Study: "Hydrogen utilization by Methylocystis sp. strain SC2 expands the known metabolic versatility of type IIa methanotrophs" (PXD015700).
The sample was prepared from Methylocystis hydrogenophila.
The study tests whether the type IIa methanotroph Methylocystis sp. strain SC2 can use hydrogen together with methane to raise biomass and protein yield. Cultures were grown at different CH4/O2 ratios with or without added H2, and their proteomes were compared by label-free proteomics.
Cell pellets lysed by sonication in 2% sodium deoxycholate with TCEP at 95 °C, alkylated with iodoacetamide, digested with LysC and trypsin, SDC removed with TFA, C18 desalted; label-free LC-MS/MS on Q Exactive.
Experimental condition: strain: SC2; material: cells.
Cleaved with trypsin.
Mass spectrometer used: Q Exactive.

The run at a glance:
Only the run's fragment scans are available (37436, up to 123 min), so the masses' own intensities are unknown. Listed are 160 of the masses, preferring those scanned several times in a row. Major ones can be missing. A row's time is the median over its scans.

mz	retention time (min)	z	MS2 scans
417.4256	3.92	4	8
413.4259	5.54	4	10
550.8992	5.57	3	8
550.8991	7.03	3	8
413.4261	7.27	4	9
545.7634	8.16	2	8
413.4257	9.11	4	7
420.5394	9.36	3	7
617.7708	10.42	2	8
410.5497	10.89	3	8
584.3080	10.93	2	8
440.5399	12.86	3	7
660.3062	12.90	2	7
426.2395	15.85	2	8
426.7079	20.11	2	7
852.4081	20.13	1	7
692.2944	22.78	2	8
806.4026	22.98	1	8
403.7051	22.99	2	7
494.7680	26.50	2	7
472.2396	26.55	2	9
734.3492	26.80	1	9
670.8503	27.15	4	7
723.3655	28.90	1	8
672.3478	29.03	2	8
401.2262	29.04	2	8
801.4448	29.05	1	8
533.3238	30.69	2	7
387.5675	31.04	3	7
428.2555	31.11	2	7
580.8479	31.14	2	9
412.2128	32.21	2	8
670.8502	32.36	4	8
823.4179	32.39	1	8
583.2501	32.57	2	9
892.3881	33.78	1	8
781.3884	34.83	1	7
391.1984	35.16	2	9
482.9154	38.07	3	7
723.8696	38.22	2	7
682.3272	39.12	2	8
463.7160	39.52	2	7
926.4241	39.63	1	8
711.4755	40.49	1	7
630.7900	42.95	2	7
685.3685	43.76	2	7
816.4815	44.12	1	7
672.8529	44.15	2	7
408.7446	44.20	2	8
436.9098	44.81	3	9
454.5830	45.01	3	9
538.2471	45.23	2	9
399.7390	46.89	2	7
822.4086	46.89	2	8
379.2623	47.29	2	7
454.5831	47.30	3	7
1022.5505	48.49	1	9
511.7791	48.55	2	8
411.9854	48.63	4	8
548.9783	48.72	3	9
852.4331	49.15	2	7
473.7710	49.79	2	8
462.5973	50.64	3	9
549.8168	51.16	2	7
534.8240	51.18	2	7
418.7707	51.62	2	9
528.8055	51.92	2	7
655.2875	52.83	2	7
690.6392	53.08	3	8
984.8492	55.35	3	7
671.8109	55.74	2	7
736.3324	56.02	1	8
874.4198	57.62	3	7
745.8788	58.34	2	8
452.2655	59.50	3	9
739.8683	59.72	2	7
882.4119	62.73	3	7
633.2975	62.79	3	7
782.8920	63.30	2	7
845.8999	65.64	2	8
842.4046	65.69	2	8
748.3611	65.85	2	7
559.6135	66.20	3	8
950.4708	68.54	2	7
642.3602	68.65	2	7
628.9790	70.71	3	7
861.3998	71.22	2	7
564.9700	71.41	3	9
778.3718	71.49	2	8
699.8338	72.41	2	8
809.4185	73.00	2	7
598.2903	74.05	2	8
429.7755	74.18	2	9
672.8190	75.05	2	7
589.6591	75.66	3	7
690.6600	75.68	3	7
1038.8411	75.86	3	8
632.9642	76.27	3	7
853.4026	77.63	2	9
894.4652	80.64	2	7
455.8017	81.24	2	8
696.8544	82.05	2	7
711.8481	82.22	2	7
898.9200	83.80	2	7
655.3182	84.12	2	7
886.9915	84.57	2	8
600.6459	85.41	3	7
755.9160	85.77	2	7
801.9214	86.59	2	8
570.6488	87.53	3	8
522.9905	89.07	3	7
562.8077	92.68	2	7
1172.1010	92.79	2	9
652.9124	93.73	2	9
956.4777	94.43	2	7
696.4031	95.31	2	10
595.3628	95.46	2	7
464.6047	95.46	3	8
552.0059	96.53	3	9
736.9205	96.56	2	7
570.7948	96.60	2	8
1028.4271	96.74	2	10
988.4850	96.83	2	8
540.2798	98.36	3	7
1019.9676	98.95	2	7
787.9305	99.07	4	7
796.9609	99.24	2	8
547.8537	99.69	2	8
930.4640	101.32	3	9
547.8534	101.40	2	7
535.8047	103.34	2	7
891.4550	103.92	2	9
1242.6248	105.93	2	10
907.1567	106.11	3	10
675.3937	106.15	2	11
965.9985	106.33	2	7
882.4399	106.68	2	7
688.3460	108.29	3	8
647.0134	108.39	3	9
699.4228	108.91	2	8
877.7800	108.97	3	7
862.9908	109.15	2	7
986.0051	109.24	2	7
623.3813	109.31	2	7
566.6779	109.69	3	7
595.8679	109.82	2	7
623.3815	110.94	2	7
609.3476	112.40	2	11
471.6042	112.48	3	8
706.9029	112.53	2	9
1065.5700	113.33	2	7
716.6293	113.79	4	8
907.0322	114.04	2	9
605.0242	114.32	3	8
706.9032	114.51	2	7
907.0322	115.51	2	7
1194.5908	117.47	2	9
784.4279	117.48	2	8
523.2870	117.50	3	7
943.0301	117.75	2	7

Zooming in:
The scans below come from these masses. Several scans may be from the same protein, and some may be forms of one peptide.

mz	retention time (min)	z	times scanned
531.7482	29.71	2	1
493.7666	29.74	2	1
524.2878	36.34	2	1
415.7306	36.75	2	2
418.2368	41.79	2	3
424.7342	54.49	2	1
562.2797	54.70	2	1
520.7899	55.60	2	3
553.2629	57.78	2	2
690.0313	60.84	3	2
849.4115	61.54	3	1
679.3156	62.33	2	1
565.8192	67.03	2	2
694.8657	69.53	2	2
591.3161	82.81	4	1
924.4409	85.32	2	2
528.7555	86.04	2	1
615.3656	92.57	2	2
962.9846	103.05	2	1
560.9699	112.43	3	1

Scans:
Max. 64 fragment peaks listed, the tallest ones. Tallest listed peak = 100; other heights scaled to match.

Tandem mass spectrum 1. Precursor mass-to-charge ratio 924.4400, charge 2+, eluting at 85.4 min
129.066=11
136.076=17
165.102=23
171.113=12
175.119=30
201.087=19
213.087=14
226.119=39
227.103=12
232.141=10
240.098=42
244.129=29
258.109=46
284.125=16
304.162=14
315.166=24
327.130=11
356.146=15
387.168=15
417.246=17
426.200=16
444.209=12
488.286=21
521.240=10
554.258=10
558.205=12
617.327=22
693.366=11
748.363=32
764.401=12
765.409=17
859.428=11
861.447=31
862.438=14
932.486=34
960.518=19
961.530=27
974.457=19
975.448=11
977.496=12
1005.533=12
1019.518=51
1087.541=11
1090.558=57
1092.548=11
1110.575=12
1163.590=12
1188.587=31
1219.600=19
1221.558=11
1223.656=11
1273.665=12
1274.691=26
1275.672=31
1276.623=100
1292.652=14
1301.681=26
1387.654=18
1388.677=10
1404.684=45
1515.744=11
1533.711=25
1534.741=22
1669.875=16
Proposed peptide: GSVAEQGEASALMEAIER (99%)
From: YcaO domain-containing protein (EHO51_01070, A0A3G8M366, Methylocystis rosea)
Explained peaks: 175.119 (y1); 304.162 (y2); 417.246 (y3); 488.286 (y4); 617.327 (y5); 748.363 (y6); 861.447 (y7); 932.486 (y8); 1019.518 (y9); 1090.558 (y10); 1219.600 (y11); 1276.623 (y12); 1404.684 (y13); 1533.711 (y14); 244.129 (b3); 315.166 (b4); 444.209 (b5); 1387.654 (y13-NH3); 226.119 (b3-H2O); 426.200 (b5-H2O); 554.258 (b6-H2O); 171.113 (VA internal); 201.087 (AE internal); 240.098 (EQ-H2O internal); 258.109 (EQ internal)

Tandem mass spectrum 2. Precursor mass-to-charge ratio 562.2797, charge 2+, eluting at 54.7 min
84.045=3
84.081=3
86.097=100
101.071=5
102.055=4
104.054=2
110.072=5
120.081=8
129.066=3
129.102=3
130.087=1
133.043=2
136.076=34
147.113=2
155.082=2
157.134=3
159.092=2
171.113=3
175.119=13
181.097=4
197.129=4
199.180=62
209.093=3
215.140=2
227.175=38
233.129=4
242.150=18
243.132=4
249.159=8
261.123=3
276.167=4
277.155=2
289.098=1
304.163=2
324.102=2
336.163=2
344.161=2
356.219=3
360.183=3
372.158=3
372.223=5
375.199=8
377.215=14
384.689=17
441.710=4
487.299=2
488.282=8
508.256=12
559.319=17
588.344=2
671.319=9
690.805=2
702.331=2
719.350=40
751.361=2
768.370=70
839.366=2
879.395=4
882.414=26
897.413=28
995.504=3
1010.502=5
Proposed peptide: GALYC(+57.02)ALAER (99%)
From: YcaO domain-containing protein (EHO51_01070, A0A3G8M366, Methylocystis rosea)
Explained peaks: 175.119 (y1); 304.163 (y2); 375.199 (y3); 488.282 (y4); 559.319 (y5); 719.350 (y6); 360.183 (y6(2+)); 882.414 (y7); 441.710 (y7(2+)); 995.504 (y8); 129.066 (b2); 242.150 (b3); 702.331 (y6-NH3); 101.071 (a2); 249.159 (LY-CO internal); 277.155 (LY internal); 324.102 (YC(+57.02) internal); 84.045 (immonium E-H2O); 86.097 (immonium L/I); 102.055 (immonium E); 133.043 (immonium C(cam)); 136.076 (immonium Y)
Apparently also in the isolation window: LLEPYMTTR, charge 2, m/z 562.29; its peaks: 227.175 (b2); 276.167 (y2); 356.219 (b3); 377.215 (y3); 508.256 (y4); 671.319 (y5); 768.370 (y6); 897.413 (y7); 1010.502 (y8)

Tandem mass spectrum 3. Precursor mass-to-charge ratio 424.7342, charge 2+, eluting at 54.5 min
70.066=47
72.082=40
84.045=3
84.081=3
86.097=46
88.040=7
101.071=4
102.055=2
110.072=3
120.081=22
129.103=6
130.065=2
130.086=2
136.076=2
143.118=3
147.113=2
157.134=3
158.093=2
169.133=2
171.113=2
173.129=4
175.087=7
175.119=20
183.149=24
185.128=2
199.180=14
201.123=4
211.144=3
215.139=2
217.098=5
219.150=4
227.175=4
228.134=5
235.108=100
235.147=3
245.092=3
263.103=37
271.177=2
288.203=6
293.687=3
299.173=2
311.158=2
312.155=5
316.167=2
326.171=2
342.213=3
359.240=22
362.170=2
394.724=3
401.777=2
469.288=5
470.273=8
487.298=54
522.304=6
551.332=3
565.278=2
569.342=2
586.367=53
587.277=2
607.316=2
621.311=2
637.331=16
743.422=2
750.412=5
Proposed peptide: DFVQALR (98%)
From: Orotate phosphoribosyltransferase (pyrE, A0A3G8M4Z9, Methylocystis rosea)
Explained peaks: 175.119 (y1); 288.203 (y2); 359.240 (y3); 487.298 (y4); 586.367 (y5); 293.687 (y5(2+)); 263.103 (b2); 362.170 (b3); 158.093 (y1-NH3); 271.177 (y2-NH3); 342.213 (y3-NH3); 469.288 (y4-H2O); 470.273 (y4-NH3); 569.342 (y5-NH3); 245.092 (b2-H2O); 88.040 (a1); 235.108 (a2); 157.134 (AL-CO internal); 185.128 (AL internal); 228.134 (VQ internal); 299.173 (VQA internal); 72.082 (immonium V); 84.045 (immonium Q-NH3); 86.097 (immonium L/I); 101.071 (immonium Q); 120.081 (immonium F)

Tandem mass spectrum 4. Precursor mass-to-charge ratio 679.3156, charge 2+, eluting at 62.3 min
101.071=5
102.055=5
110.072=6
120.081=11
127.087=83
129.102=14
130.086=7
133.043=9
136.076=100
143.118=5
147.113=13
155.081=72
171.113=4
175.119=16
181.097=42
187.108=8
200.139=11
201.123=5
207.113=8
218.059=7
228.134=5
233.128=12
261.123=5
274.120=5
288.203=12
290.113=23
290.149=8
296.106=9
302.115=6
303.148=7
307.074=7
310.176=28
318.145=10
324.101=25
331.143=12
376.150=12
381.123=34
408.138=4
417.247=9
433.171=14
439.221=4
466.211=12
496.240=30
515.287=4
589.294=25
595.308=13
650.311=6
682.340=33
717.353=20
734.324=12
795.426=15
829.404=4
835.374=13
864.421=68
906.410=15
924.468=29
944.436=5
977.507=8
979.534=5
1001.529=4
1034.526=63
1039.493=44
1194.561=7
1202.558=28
Proposed peptide: YC(+57.02)GIFQGDEIR (99%)
From: YcaO domain-containing protein (EHO51_01070, A0A3G8M366, Methylocystis rosea)
Explained peaks: 175.119 (y1); 288.203 (y2); 417.247 (y3); 589.294 (y5); 717.353 (y6); 864.421 (y7); 977.507 (y8); 1034.526 (y9); 1194.561 (y10); 324.101 (b2); 381.123 (b3); 296.106 (a2); 331.143 (C(+57.02)GI internal); 101.071 (immonium Q); 102.055 (immonium E); 120.081 (immonium F); 133.043 (immonium C(cam)); 136.076 (immonium Y)

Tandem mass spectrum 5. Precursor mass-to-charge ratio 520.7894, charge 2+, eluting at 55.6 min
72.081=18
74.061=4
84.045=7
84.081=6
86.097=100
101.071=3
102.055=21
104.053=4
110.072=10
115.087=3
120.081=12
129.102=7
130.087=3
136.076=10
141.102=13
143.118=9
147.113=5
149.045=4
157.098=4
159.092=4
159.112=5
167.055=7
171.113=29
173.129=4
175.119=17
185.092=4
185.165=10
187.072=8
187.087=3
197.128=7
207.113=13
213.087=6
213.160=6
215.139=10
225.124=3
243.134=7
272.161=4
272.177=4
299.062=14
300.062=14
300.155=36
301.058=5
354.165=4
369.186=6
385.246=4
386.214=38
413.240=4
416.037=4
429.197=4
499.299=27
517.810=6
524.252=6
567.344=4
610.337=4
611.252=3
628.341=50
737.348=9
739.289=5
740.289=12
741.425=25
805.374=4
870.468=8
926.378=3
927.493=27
Proposed peptide: no peptide assigned

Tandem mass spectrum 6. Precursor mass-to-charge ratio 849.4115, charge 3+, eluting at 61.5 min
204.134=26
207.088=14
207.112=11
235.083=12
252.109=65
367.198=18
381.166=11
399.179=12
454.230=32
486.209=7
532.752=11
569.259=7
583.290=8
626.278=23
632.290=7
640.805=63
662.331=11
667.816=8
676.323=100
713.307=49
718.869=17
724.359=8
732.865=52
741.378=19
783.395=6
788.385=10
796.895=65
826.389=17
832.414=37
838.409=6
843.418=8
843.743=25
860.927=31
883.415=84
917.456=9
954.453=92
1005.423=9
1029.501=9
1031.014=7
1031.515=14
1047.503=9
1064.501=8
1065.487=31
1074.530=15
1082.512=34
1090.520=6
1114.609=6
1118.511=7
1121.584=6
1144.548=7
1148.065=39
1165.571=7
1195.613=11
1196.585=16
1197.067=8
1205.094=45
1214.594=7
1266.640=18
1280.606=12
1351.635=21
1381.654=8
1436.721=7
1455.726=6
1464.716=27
Proposed peptide: HNFSPRPETVDALQAGLSGDSYGK (99%)
From: YcaO domain-containing protein (EHO51_01070, A0A3G8M366, Methylocystis rosea)
Explained peaks: 204.134 (y2); 367.198 (y3); 454.230 (y4); 569.259 (y5); 626.278 (y6); 713.307 (y7); 826.389 (y8); 883.415 (y9); 954.453 (y10); 1082.512 (y11); 1266.640 (y13); 1381.654 (y14); 1031.014 (y20(2+)); 1074.530 (y21(2+)); 1148.065 (y22(2+)); 1205.094 (y23(2+)); 252.109 (b2); 399.179 (b3); 486.209 (b4); 1165.571 (b10); 583.290 (b10(2+)); 1280.606 (b11); 640.805 (b11(2+)); 1351.635 (b12); 676.323 (b12(2+)); 1464.716 (b13); 732.865 (b13(2+)); 796.895 (b14(2+)); 832.414 (b15(2+)); 860.927 (b16(2+)); 917.456 (b17(2+)); 1090.520 (b21(2+)); 1064.501 (y11-H2O); 1065.487 (y11-NH3); 532.752 (y11-H2O(2+)); 1196.585 (y23-NH3(2+)); 235.083 (b2-NH3); 381.166 (b3-H2O); 632.290 (b11-NH3(2+)); 667.816 (b12-NH3(2+)); 724.359 (b13-NH3(2+)); 788.385 (b14-NH3(2+)); 1436.721 (a13); 843.418 (prec-H2O(3+)); 843.743 (prec-NH3(3+)); 1031.515 (y20(2+) iso1)

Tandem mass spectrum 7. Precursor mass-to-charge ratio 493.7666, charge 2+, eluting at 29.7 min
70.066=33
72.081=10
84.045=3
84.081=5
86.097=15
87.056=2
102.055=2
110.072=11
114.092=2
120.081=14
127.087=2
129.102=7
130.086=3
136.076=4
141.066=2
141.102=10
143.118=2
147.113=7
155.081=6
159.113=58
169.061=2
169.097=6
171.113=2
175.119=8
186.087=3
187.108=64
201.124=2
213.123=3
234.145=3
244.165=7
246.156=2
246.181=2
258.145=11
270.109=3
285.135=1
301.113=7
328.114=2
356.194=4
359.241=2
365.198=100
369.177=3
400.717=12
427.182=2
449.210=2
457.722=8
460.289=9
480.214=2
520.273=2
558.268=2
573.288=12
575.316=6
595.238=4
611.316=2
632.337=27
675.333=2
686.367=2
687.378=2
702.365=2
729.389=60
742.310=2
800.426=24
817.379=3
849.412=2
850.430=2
Proposed peptide: SVAPGDTLAR (99%)
From: a variant or close relative of YcaO domain-containing protein (EHO51_01070, A0A3G8M366, Methylocystis rosea)
Explained peaks: 175.119 (y1); 246.156 (y2); 359.241 (y3); 460.289 (y4); 575.316 (y5); 632.337 (y6); 729.389 (y7); 365.198 (y7(2+)); 800.426 (y8); 400.717 (y8(2+)); 187.108 (b2); 258.145 (b3); 356.194 (y7-H2O(2+)); 169.097 (b2-H2O); 159.113 (a2); 127.087 (PG-CO internal); 143.118 (VA-CO internal); 155.081 (PG internal); 171.113 (VA internal); 270.109 (PGD internal); 70.066 (immonium P); 72.081 (immonium V); 86.097 (immonium L/I)

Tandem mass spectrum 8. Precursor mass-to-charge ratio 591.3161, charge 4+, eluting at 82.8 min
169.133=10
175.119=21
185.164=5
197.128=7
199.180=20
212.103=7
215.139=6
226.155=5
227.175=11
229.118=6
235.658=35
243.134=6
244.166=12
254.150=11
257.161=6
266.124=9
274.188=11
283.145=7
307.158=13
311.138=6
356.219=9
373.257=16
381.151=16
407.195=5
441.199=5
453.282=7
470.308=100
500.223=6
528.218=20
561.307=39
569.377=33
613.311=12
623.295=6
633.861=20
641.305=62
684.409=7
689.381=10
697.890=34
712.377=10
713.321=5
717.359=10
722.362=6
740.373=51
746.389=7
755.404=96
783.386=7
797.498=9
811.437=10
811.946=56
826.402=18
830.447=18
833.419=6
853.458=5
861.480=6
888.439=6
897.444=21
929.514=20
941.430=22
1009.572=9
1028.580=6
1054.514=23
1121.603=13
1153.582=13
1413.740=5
Proposed peptide: AGHDFLVLDQTRPDIDVPVVR (99%)
From: YcaO domain-containing protein (EHO51_01070, A0A3G8M366, Methylocystis rosea)
Explained peaks: 175.119 (y1); 274.188 (y2); 373.257 (y3); 470.308 (y4); 235.658 (y4(2+)); 569.377 (y5); 684.409 (y6); 1009.572 (y9); 633.861 (y11(2+)); 697.890 (y12(2+)); 755.404 (y13(2+)); 811.946 (y14(2+)); 861.480 (y15(2+)); 266.124 (b3); 381.151 (b4); 528.218 (b5); 641.305 (b6); 740.373 (b7); 853.458 (b8); 783.386 (b14(2+)); 897.444 (b16(2+)); 257.161 (y2-NH3); 453.282 (y4-NH3); 689.381 (y12-NH3(2+)); 623.295 (b6-H2O); 722.362 (b7-H2O); 717.359 (b13-NH3(2+)); 888.439 (b16-H2O(2+)); 500.223 (a5); 613.311 (a6); 712.377 (a7); 169.133 (VP-CO internal); 197.128 (VP internal); 229.118 (LD internal); 441.199 (PDID internal)

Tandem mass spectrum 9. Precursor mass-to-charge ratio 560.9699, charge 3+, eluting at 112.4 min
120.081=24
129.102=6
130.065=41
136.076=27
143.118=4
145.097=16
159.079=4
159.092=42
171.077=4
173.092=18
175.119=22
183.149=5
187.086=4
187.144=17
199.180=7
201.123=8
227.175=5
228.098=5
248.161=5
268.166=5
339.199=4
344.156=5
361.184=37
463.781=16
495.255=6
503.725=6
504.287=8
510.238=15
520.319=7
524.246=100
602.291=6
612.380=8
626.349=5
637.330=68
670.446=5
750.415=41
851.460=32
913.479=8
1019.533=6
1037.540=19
Proposed peptide: ATLSTGLWTLLYGER (90%) or ATLSTGLWTILYGER (5%)
I/L variants: identical fragment masses.
From: NADH:ubiquinone oxidoreductase subunit NDUFA12 (EHO51_04250, A0A3G8M233, Methylocystis rosea)
Explained peaks (best match): 175.119 (y1); 361.184 (y3); 524.246 (y4); 637.330 (y5); 750.415 (y6); 851.460 (y7); 1037.540 (y8); 173.092 (b2); 344.156 (y3-NH3); 1019.533 (y8-H2O); 268.166 (b3-H2O); 626.349 (b7-H2O); 913.479 (b9-H2O); 145.097 (a2); 199.180 (LL-CO internal); 201.123 (LS internal); 227.175 (LL internal); 136.076 (immonium Y); 159.092 (immonium W)

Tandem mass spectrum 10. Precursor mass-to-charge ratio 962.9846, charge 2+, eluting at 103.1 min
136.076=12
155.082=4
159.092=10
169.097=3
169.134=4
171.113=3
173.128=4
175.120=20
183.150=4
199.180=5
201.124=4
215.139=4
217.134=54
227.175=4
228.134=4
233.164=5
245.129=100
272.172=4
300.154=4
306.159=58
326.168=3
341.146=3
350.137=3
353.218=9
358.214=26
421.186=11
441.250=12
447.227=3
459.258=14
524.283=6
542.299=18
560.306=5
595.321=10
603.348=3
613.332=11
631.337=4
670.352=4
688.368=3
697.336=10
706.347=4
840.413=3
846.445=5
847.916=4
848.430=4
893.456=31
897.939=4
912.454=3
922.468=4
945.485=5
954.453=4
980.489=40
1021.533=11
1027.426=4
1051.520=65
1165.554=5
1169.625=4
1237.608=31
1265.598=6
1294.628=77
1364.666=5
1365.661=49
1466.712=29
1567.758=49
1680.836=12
Proposed peptide: PFITTAGWASPVYIDMR (99%)
From: Orotate phosphoribosyltransferase (pyrE, A0A3G8M4Z9, Methylocystis rosea)
Explained peaks: 175.120 (y1); 306.159 (y2); 421.186 (y3); 697.336 (y5); 893.456 (y7); 980.489 (y8); 1051.520 (y9); 1237.608 (y10); 1294.628 (y11); 1365.661 (y12); 1466.712 (y13); 1567.758 (y14); 1680.836 (y15); 245.129 (b2); 358.214 (b3); 459.258 (b4); 560.306 (b5); 688.368 (b7); 945.485 (b9); 441.250 (b4-H2O); 542.299 (b5-H2O); 613.332 (b6-H2O); 670.352 (b7-H2O); 217.134 (a2); 215.139 (IT internal); 447.227 (SPVY internal); 136.076 (immonium Y); 159.092 (immonium W)

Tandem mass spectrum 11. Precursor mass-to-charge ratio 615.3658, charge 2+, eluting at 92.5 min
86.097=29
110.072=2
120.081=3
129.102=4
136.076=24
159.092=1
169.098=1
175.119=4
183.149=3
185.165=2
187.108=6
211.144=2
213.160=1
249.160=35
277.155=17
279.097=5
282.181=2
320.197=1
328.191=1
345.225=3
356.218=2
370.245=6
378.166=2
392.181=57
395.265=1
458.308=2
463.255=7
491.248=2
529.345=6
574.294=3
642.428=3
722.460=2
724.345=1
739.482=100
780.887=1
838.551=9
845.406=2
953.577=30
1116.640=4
Proposed peptide: LYDVPIALGLR (99%)
From: YcaO domain-containing protein (EHO51_01070, A0A3G8M366, Methylocystis rosea)
Explained peaks: 175.119 (y1); 345.225 (y3); 458.308 (y4); 529.345 (y5); 642.428 (y6); 739.482 (y7); 370.245 (y7(2+)); 838.551 (y8); 953.577 (y9); 1116.640 (y10); 277.155 (b2); 392.181 (b3); 491.248 (b4); 722.460 (y7-NH3); 249.160 (a2); 463.255 (a4); 183.149 (PI-CO internal); 211.144 (PI internal); 279.097 (YD internal); 282.181 (PIA internal); 378.166 (YDV internal); 395.265 (PIAL internal); 86.097 (immonium L/I); 136.076 (immonium Y)

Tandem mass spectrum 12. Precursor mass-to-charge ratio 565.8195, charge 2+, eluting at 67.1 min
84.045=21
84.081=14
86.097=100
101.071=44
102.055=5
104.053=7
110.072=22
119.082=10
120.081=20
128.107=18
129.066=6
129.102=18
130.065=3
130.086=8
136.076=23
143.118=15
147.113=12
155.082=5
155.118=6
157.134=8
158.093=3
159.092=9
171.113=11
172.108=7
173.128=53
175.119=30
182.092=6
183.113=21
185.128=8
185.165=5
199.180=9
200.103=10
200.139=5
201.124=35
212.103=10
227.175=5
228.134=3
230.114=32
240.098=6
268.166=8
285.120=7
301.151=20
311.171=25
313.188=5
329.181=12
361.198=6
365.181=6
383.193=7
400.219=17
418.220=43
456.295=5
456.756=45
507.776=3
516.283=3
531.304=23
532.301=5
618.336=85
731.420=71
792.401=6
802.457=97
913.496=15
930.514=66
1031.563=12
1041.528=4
Proposed peptide: no confident match

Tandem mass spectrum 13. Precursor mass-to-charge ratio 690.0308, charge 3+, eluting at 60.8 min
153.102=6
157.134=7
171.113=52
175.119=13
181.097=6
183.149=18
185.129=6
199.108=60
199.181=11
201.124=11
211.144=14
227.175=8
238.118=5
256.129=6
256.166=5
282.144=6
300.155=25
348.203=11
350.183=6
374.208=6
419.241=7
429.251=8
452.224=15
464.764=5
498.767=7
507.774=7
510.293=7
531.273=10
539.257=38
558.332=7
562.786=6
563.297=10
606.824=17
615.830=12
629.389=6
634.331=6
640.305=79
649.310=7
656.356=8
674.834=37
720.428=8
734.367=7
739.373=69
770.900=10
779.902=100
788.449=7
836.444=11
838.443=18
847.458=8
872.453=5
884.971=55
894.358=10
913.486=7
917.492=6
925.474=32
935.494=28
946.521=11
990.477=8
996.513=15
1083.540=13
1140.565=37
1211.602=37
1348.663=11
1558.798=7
Proposed peptide: TPTPIPLHAGSASVVTSGGYR (99%)
From: YcaO domain-containing protein (EHO51_01070, A0A3G8M366, Methylocystis rosea)
Explained peaks: 175.119 (y1); 452.224 (y4); 539.257 (y5); 640.305 (y6); 739.373 (y7); 838.443 (y8); 925.474 (y9); 996.513 (y10); 1083.540 (y11); 1140.565 (y12); 1211.602 (y13); 1348.663 (y14); 674.834 (y14(2+)); 1558.798 (y16); 779.902 (y16(2+)); 836.444 (y17(2+)); 884.971 (y18(2+)); 935.494 (y19(2+)); 199.108 (b2); 300.155 (b3); 510.293 (b5); 720.428 (b7); 429.251 (b8(2+)); 464.764 (b9(2+)); 615.830 (b13(2+)); 770.900 (y16-H2O(2+)); 181.097 (b2-H2O); 282.144 (b3-H2O); 606.824 (b13-H2O(2+)); 656.356 (b14-H2O(2+)); 171.113 (a2); 183.149 (PI-CO internal); 201.124 (VT internal); 211.144 (PI internal); 348.203 (PLH internal); 419.241 (PLHA internal); 563.297 (PLHAGS internal)

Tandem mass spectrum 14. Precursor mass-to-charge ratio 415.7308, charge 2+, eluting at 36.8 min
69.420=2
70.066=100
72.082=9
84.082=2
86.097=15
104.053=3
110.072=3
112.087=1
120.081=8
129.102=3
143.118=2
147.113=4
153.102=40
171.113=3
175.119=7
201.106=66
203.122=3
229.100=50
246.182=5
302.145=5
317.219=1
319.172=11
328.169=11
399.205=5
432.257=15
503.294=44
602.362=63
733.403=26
Proposed peptide: no confident match

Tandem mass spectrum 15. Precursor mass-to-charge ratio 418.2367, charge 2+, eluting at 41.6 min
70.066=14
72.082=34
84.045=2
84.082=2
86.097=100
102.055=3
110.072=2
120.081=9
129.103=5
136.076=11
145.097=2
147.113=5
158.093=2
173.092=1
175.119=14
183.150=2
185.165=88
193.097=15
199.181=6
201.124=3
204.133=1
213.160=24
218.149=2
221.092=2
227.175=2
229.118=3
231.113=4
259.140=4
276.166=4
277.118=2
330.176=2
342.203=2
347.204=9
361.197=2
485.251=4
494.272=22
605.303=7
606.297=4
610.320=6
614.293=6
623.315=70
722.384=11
Proposed peptide: LVEFATR (99%)
From: Orotate phosphoribosyltransferase (pyrE, A0A3G8M4Z9, Methylocystis rosea)
Explained peaks: 175.119 (y1); 276.166 (y2); 347.204 (y3); 494.272 (y4); 623.315 (y5); 722.384 (y6); 213.160 (b2); 342.203 (b3); 158.093 (y1-NH3); 259.140 (y2-NH3); 330.176 (y3-NH3); 605.303 (y5-H2O); 185.165 (a2); 145.097 (AT-CO internal); 173.092 (AT internal); 201.124 (VE-CO internal); 229.118 (VE internal); 277.118 (EF internal); 72.082 (immonium V); 84.045 (immonium E-H2O); 86.097 (immonium L/I); 102.055 (immonium E); 120.081 (immonium F)

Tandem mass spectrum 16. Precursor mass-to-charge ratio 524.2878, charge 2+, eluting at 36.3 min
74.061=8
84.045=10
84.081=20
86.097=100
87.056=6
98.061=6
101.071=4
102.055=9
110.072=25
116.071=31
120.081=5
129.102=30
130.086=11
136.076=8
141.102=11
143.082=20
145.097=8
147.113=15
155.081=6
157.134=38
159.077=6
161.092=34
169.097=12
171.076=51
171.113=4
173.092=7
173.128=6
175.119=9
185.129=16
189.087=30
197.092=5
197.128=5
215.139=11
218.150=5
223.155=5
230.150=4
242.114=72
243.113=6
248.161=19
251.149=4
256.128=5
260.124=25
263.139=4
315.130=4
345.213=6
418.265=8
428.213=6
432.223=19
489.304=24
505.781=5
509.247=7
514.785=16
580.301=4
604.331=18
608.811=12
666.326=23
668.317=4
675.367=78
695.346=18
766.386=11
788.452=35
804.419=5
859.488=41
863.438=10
Proposed peptide: STAIADAGLTK (99%)
From: Plasmid partitioning protein RepA (LMG27198_49120, A0A9W6GZV7, Methylocystis echinoides)
Explained peaks: 147.113 (y1); 248.161 (y2); 418.265 (y4); 489.304 (y5); 604.331 (y6); 675.367 (y7); 788.452 (y8); 859.488 (y9); 189.087 (b2); 260.124 (b3); 129.102 (y1-H2O); 130.086 (y1-NH3); 230.150 (y2-H2O); 171.076 (b2-H2O); 242.114 (b3-H2O); 161.092 (a2); 145.097 (TA-CO internal); 155.081 (TA-H2O internal); 157.134 (AI-CO internal); 171.113 (GL internal); 173.092 (TA internal); 185.129 (AI internal); 197.128 (LT-H2O internal); 215.139 (LT internal); 315.130 (ADAG internal); 74.061 (immonium T); 84.081 (immonium K-NH3); 86.097 (immonium L/I)

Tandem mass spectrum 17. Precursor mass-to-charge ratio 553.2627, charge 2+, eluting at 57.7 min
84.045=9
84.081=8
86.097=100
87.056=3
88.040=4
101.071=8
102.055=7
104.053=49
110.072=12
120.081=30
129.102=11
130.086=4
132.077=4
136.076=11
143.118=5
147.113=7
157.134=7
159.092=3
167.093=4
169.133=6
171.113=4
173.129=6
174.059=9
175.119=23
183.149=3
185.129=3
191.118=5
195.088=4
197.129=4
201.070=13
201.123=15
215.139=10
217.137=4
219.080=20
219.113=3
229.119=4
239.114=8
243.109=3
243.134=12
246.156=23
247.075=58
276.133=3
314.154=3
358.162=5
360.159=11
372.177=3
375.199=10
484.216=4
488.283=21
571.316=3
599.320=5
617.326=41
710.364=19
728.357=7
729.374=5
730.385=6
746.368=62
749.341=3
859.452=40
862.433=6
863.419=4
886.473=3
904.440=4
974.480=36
Proposed peptide: DPFEELAER (75%) or something unlisted (25%)
From: Uncharacterized protein (LMG27198_24950, A0A9W6LSE7, Methylocystis echinoides), if the peptide is right
Explained peaks: 175.119 (y1); 375.199 (y3); 488.283 (y4); 617.326 (y5); 746.368 (y6); 360.159 (b3); 599.320 (y5-H2O); 728.357 (y6-H2O); 88.040 (a1); 372.177 (EEL internal); 84.045 (immonium E-H2O); 86.097 (immonium L/I); 102.055 (immonium E); 120.081 (immonium F)

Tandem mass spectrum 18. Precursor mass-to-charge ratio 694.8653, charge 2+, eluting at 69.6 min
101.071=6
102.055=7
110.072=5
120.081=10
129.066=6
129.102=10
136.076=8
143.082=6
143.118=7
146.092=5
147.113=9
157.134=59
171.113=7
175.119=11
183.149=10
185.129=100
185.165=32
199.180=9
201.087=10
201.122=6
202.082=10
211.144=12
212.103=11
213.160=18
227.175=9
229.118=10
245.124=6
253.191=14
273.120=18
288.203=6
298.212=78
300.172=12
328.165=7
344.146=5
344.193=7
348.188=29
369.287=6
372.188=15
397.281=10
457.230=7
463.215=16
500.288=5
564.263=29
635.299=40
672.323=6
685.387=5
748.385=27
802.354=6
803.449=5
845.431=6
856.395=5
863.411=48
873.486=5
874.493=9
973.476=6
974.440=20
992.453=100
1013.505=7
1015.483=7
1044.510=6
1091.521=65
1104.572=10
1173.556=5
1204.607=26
Proposed peptide: ALLVEDLATDGGSK (99%)
From: Orotate phosphoribosyltransferase (pyrE, A0A3G8M4Z9, Methylocystis rosea)
Explained peaks: 147.113 (y1); 348.188 (y4); 463.215 (y5); 564.263 (y6); 635.299 (y7); 748.385 (y8); 863.411 (y9); 992.453 (y10); 1091.521 (y11); 1204.607 (y12); 185.129 (b2); 298.212 (b3); 397.281 (b4); 129.102 (y1-H2O); 974.440 (y10-H2O); 157.134 (a2); 369.287 (a4); 185.165 (LV-CO internal); 199.180 (LL-CO internal); 201.122 (VE-CO internal); 202.082 (GGS internal); 213.160 (LV internal); 227.175 (LL internal); 229.118 (VE internal); 344.146 (VED internal); 457.230 (LVED internal); 102.055 (immonium E)

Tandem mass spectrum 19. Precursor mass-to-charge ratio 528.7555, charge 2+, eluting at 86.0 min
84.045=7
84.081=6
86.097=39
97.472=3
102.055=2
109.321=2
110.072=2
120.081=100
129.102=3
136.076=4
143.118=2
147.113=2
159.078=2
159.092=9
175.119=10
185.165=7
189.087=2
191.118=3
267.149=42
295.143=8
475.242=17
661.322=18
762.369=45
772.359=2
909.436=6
Proposed peptide: FFTWWNR (99%)
From: NADH:ubiquinone oxidoreductase subunit NDUFA12 (EHO51_04250, A0A3G8M233, Methylocystis rosea)
Explained peaks: 175.119 (y1); 475.242 (y3); 661.322 (y4); 762.369 (y5); 909.436 (y6); 295.143 (b2); 267.149 (a2); 120.081 (immonium F); 159.092 (immonium W)

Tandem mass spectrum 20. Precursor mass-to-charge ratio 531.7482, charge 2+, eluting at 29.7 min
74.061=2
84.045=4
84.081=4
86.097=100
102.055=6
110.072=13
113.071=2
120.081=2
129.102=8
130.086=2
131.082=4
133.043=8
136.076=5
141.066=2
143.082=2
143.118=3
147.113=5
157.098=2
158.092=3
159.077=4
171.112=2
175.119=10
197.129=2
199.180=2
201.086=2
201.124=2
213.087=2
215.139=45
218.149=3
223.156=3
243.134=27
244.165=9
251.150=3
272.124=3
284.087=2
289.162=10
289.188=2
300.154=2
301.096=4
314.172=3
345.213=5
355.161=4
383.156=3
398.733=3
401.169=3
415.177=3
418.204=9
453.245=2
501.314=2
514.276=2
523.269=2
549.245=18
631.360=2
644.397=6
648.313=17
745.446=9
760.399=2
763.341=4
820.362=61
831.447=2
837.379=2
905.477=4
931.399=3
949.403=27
Proposed peptide: IEGDVMEGGR (99%)
From: Orotate phosphoribosyltransferase (pyrE, A0A3G8M4Z9, Methylocystis rosea)
Explained peaks: 175.119 (y1); 289.162 (y3); 418.204 (y4); 549.245 (y5); 648.313 (y6); 763.341 (y7); 820.362 (y8); 949.403 (y9); 243.134 (b2); 300.154 (b3); 158.092 (y1-NH3); 931.399 (y9-H2O); 215.139 (a2); 272.124 (GDV internal); 401.169 (EGDV internal); 84.045 (immonium E-H2O); 86.097 (immonium L/I); 102.055 (immonium E)
Apparently also in the isolation window: GTC(+57.02)TSIVTPK, charge 2, m/z 532.28; its peaks: 147.113 (y1); 159.077 (b2); 244.165 (y2); 345.213 (y3); 644.397 (y6); 745.446 (y7); 905.477 (y8)

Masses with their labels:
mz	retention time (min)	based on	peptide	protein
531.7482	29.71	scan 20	IEGDVMEGGR	pyrE
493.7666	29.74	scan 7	SVAPGDTLAR	a variant or close relative of YcaO domain-containing protein (A0A3G8M366)
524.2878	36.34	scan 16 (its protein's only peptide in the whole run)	STAIADAGLTK	Plasmid partitioning protein RepA (A0A9W6GZV7) (rests on one peptide)
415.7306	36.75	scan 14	not assigned	-
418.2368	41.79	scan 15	LVEFATR	pyrE
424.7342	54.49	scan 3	DFVQALR	pyrE
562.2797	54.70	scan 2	GALYC(+57.02)ALAER	YcaO domain-containing protein (A0A3G8M366)
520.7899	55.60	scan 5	not assigned	-
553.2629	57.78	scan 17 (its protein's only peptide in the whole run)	DPFEELAER (uncertain)	Uncharacterized protein (A0A9W6LSE7), if the peptide is right (rests on one peptide)
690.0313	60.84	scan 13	TPTPIPLHAGSASVVTSGGYR	YcaO domain-containing protein (A0A3G8M366)
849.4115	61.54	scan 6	HNFSPRPETVDALQAGLSGDSYGK	YcaO domain-containing protein (A0A3G8M366)
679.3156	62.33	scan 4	YC(+57.02)GIFQGDEIR	YcaO domain-containing protein (A0A3G8M366)
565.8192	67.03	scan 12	not assigned	-
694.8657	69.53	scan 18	ALLVEDLATDGGSK	pyrE
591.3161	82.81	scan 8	AGHDFLVLDQTRPDIDVPVVR	YcaO domain-containing protein (A0A3G8M366)
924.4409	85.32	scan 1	GSVAEQGEASALMEAIER	YcaO domain-containing protein (A0A3G8M366)
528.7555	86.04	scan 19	FFTWWNR	NADH:ubiquinone oxidoreductase subunit NDUFA12 (A0A3G8M233)
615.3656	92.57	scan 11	LYDVPIALGLR	YcaO domain-containing protein (A0A3G8M366)
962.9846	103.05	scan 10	PFITTAGWASPVYIDMR	pyrE
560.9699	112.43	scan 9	ATLSTGLWTLLYGER	NADH:ubiquinone oxidoreductase subunit NDUFA12 (A0A3G8M233)

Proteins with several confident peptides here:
- Scans 1, 2, 4, 6, 7, 8, 11 and 13: 8 peptides of YcaO domain-containing protein (EHO51_01070, A0A3G8M366, Methylocystis rosea) or of its close relatives.
- Scans 3, 10, 15, 18 and 20: 5 peptides of Orotate phosphoribosyltransferase (pyrE, A0A3G8M4Z9, Methylocystis rosea). These scans cover residues 29-45, 57-63, 115-138 and 140-146 of its 227 residues.
- Scans 9 and 19: 2 peptides of NADH:ubiquinone oxidoreductase subunit NDUFA12 (EHO51_04250, A0A3G8M233, Methylocystis rosea). These scans cover residues 7-28 of its 135 residues.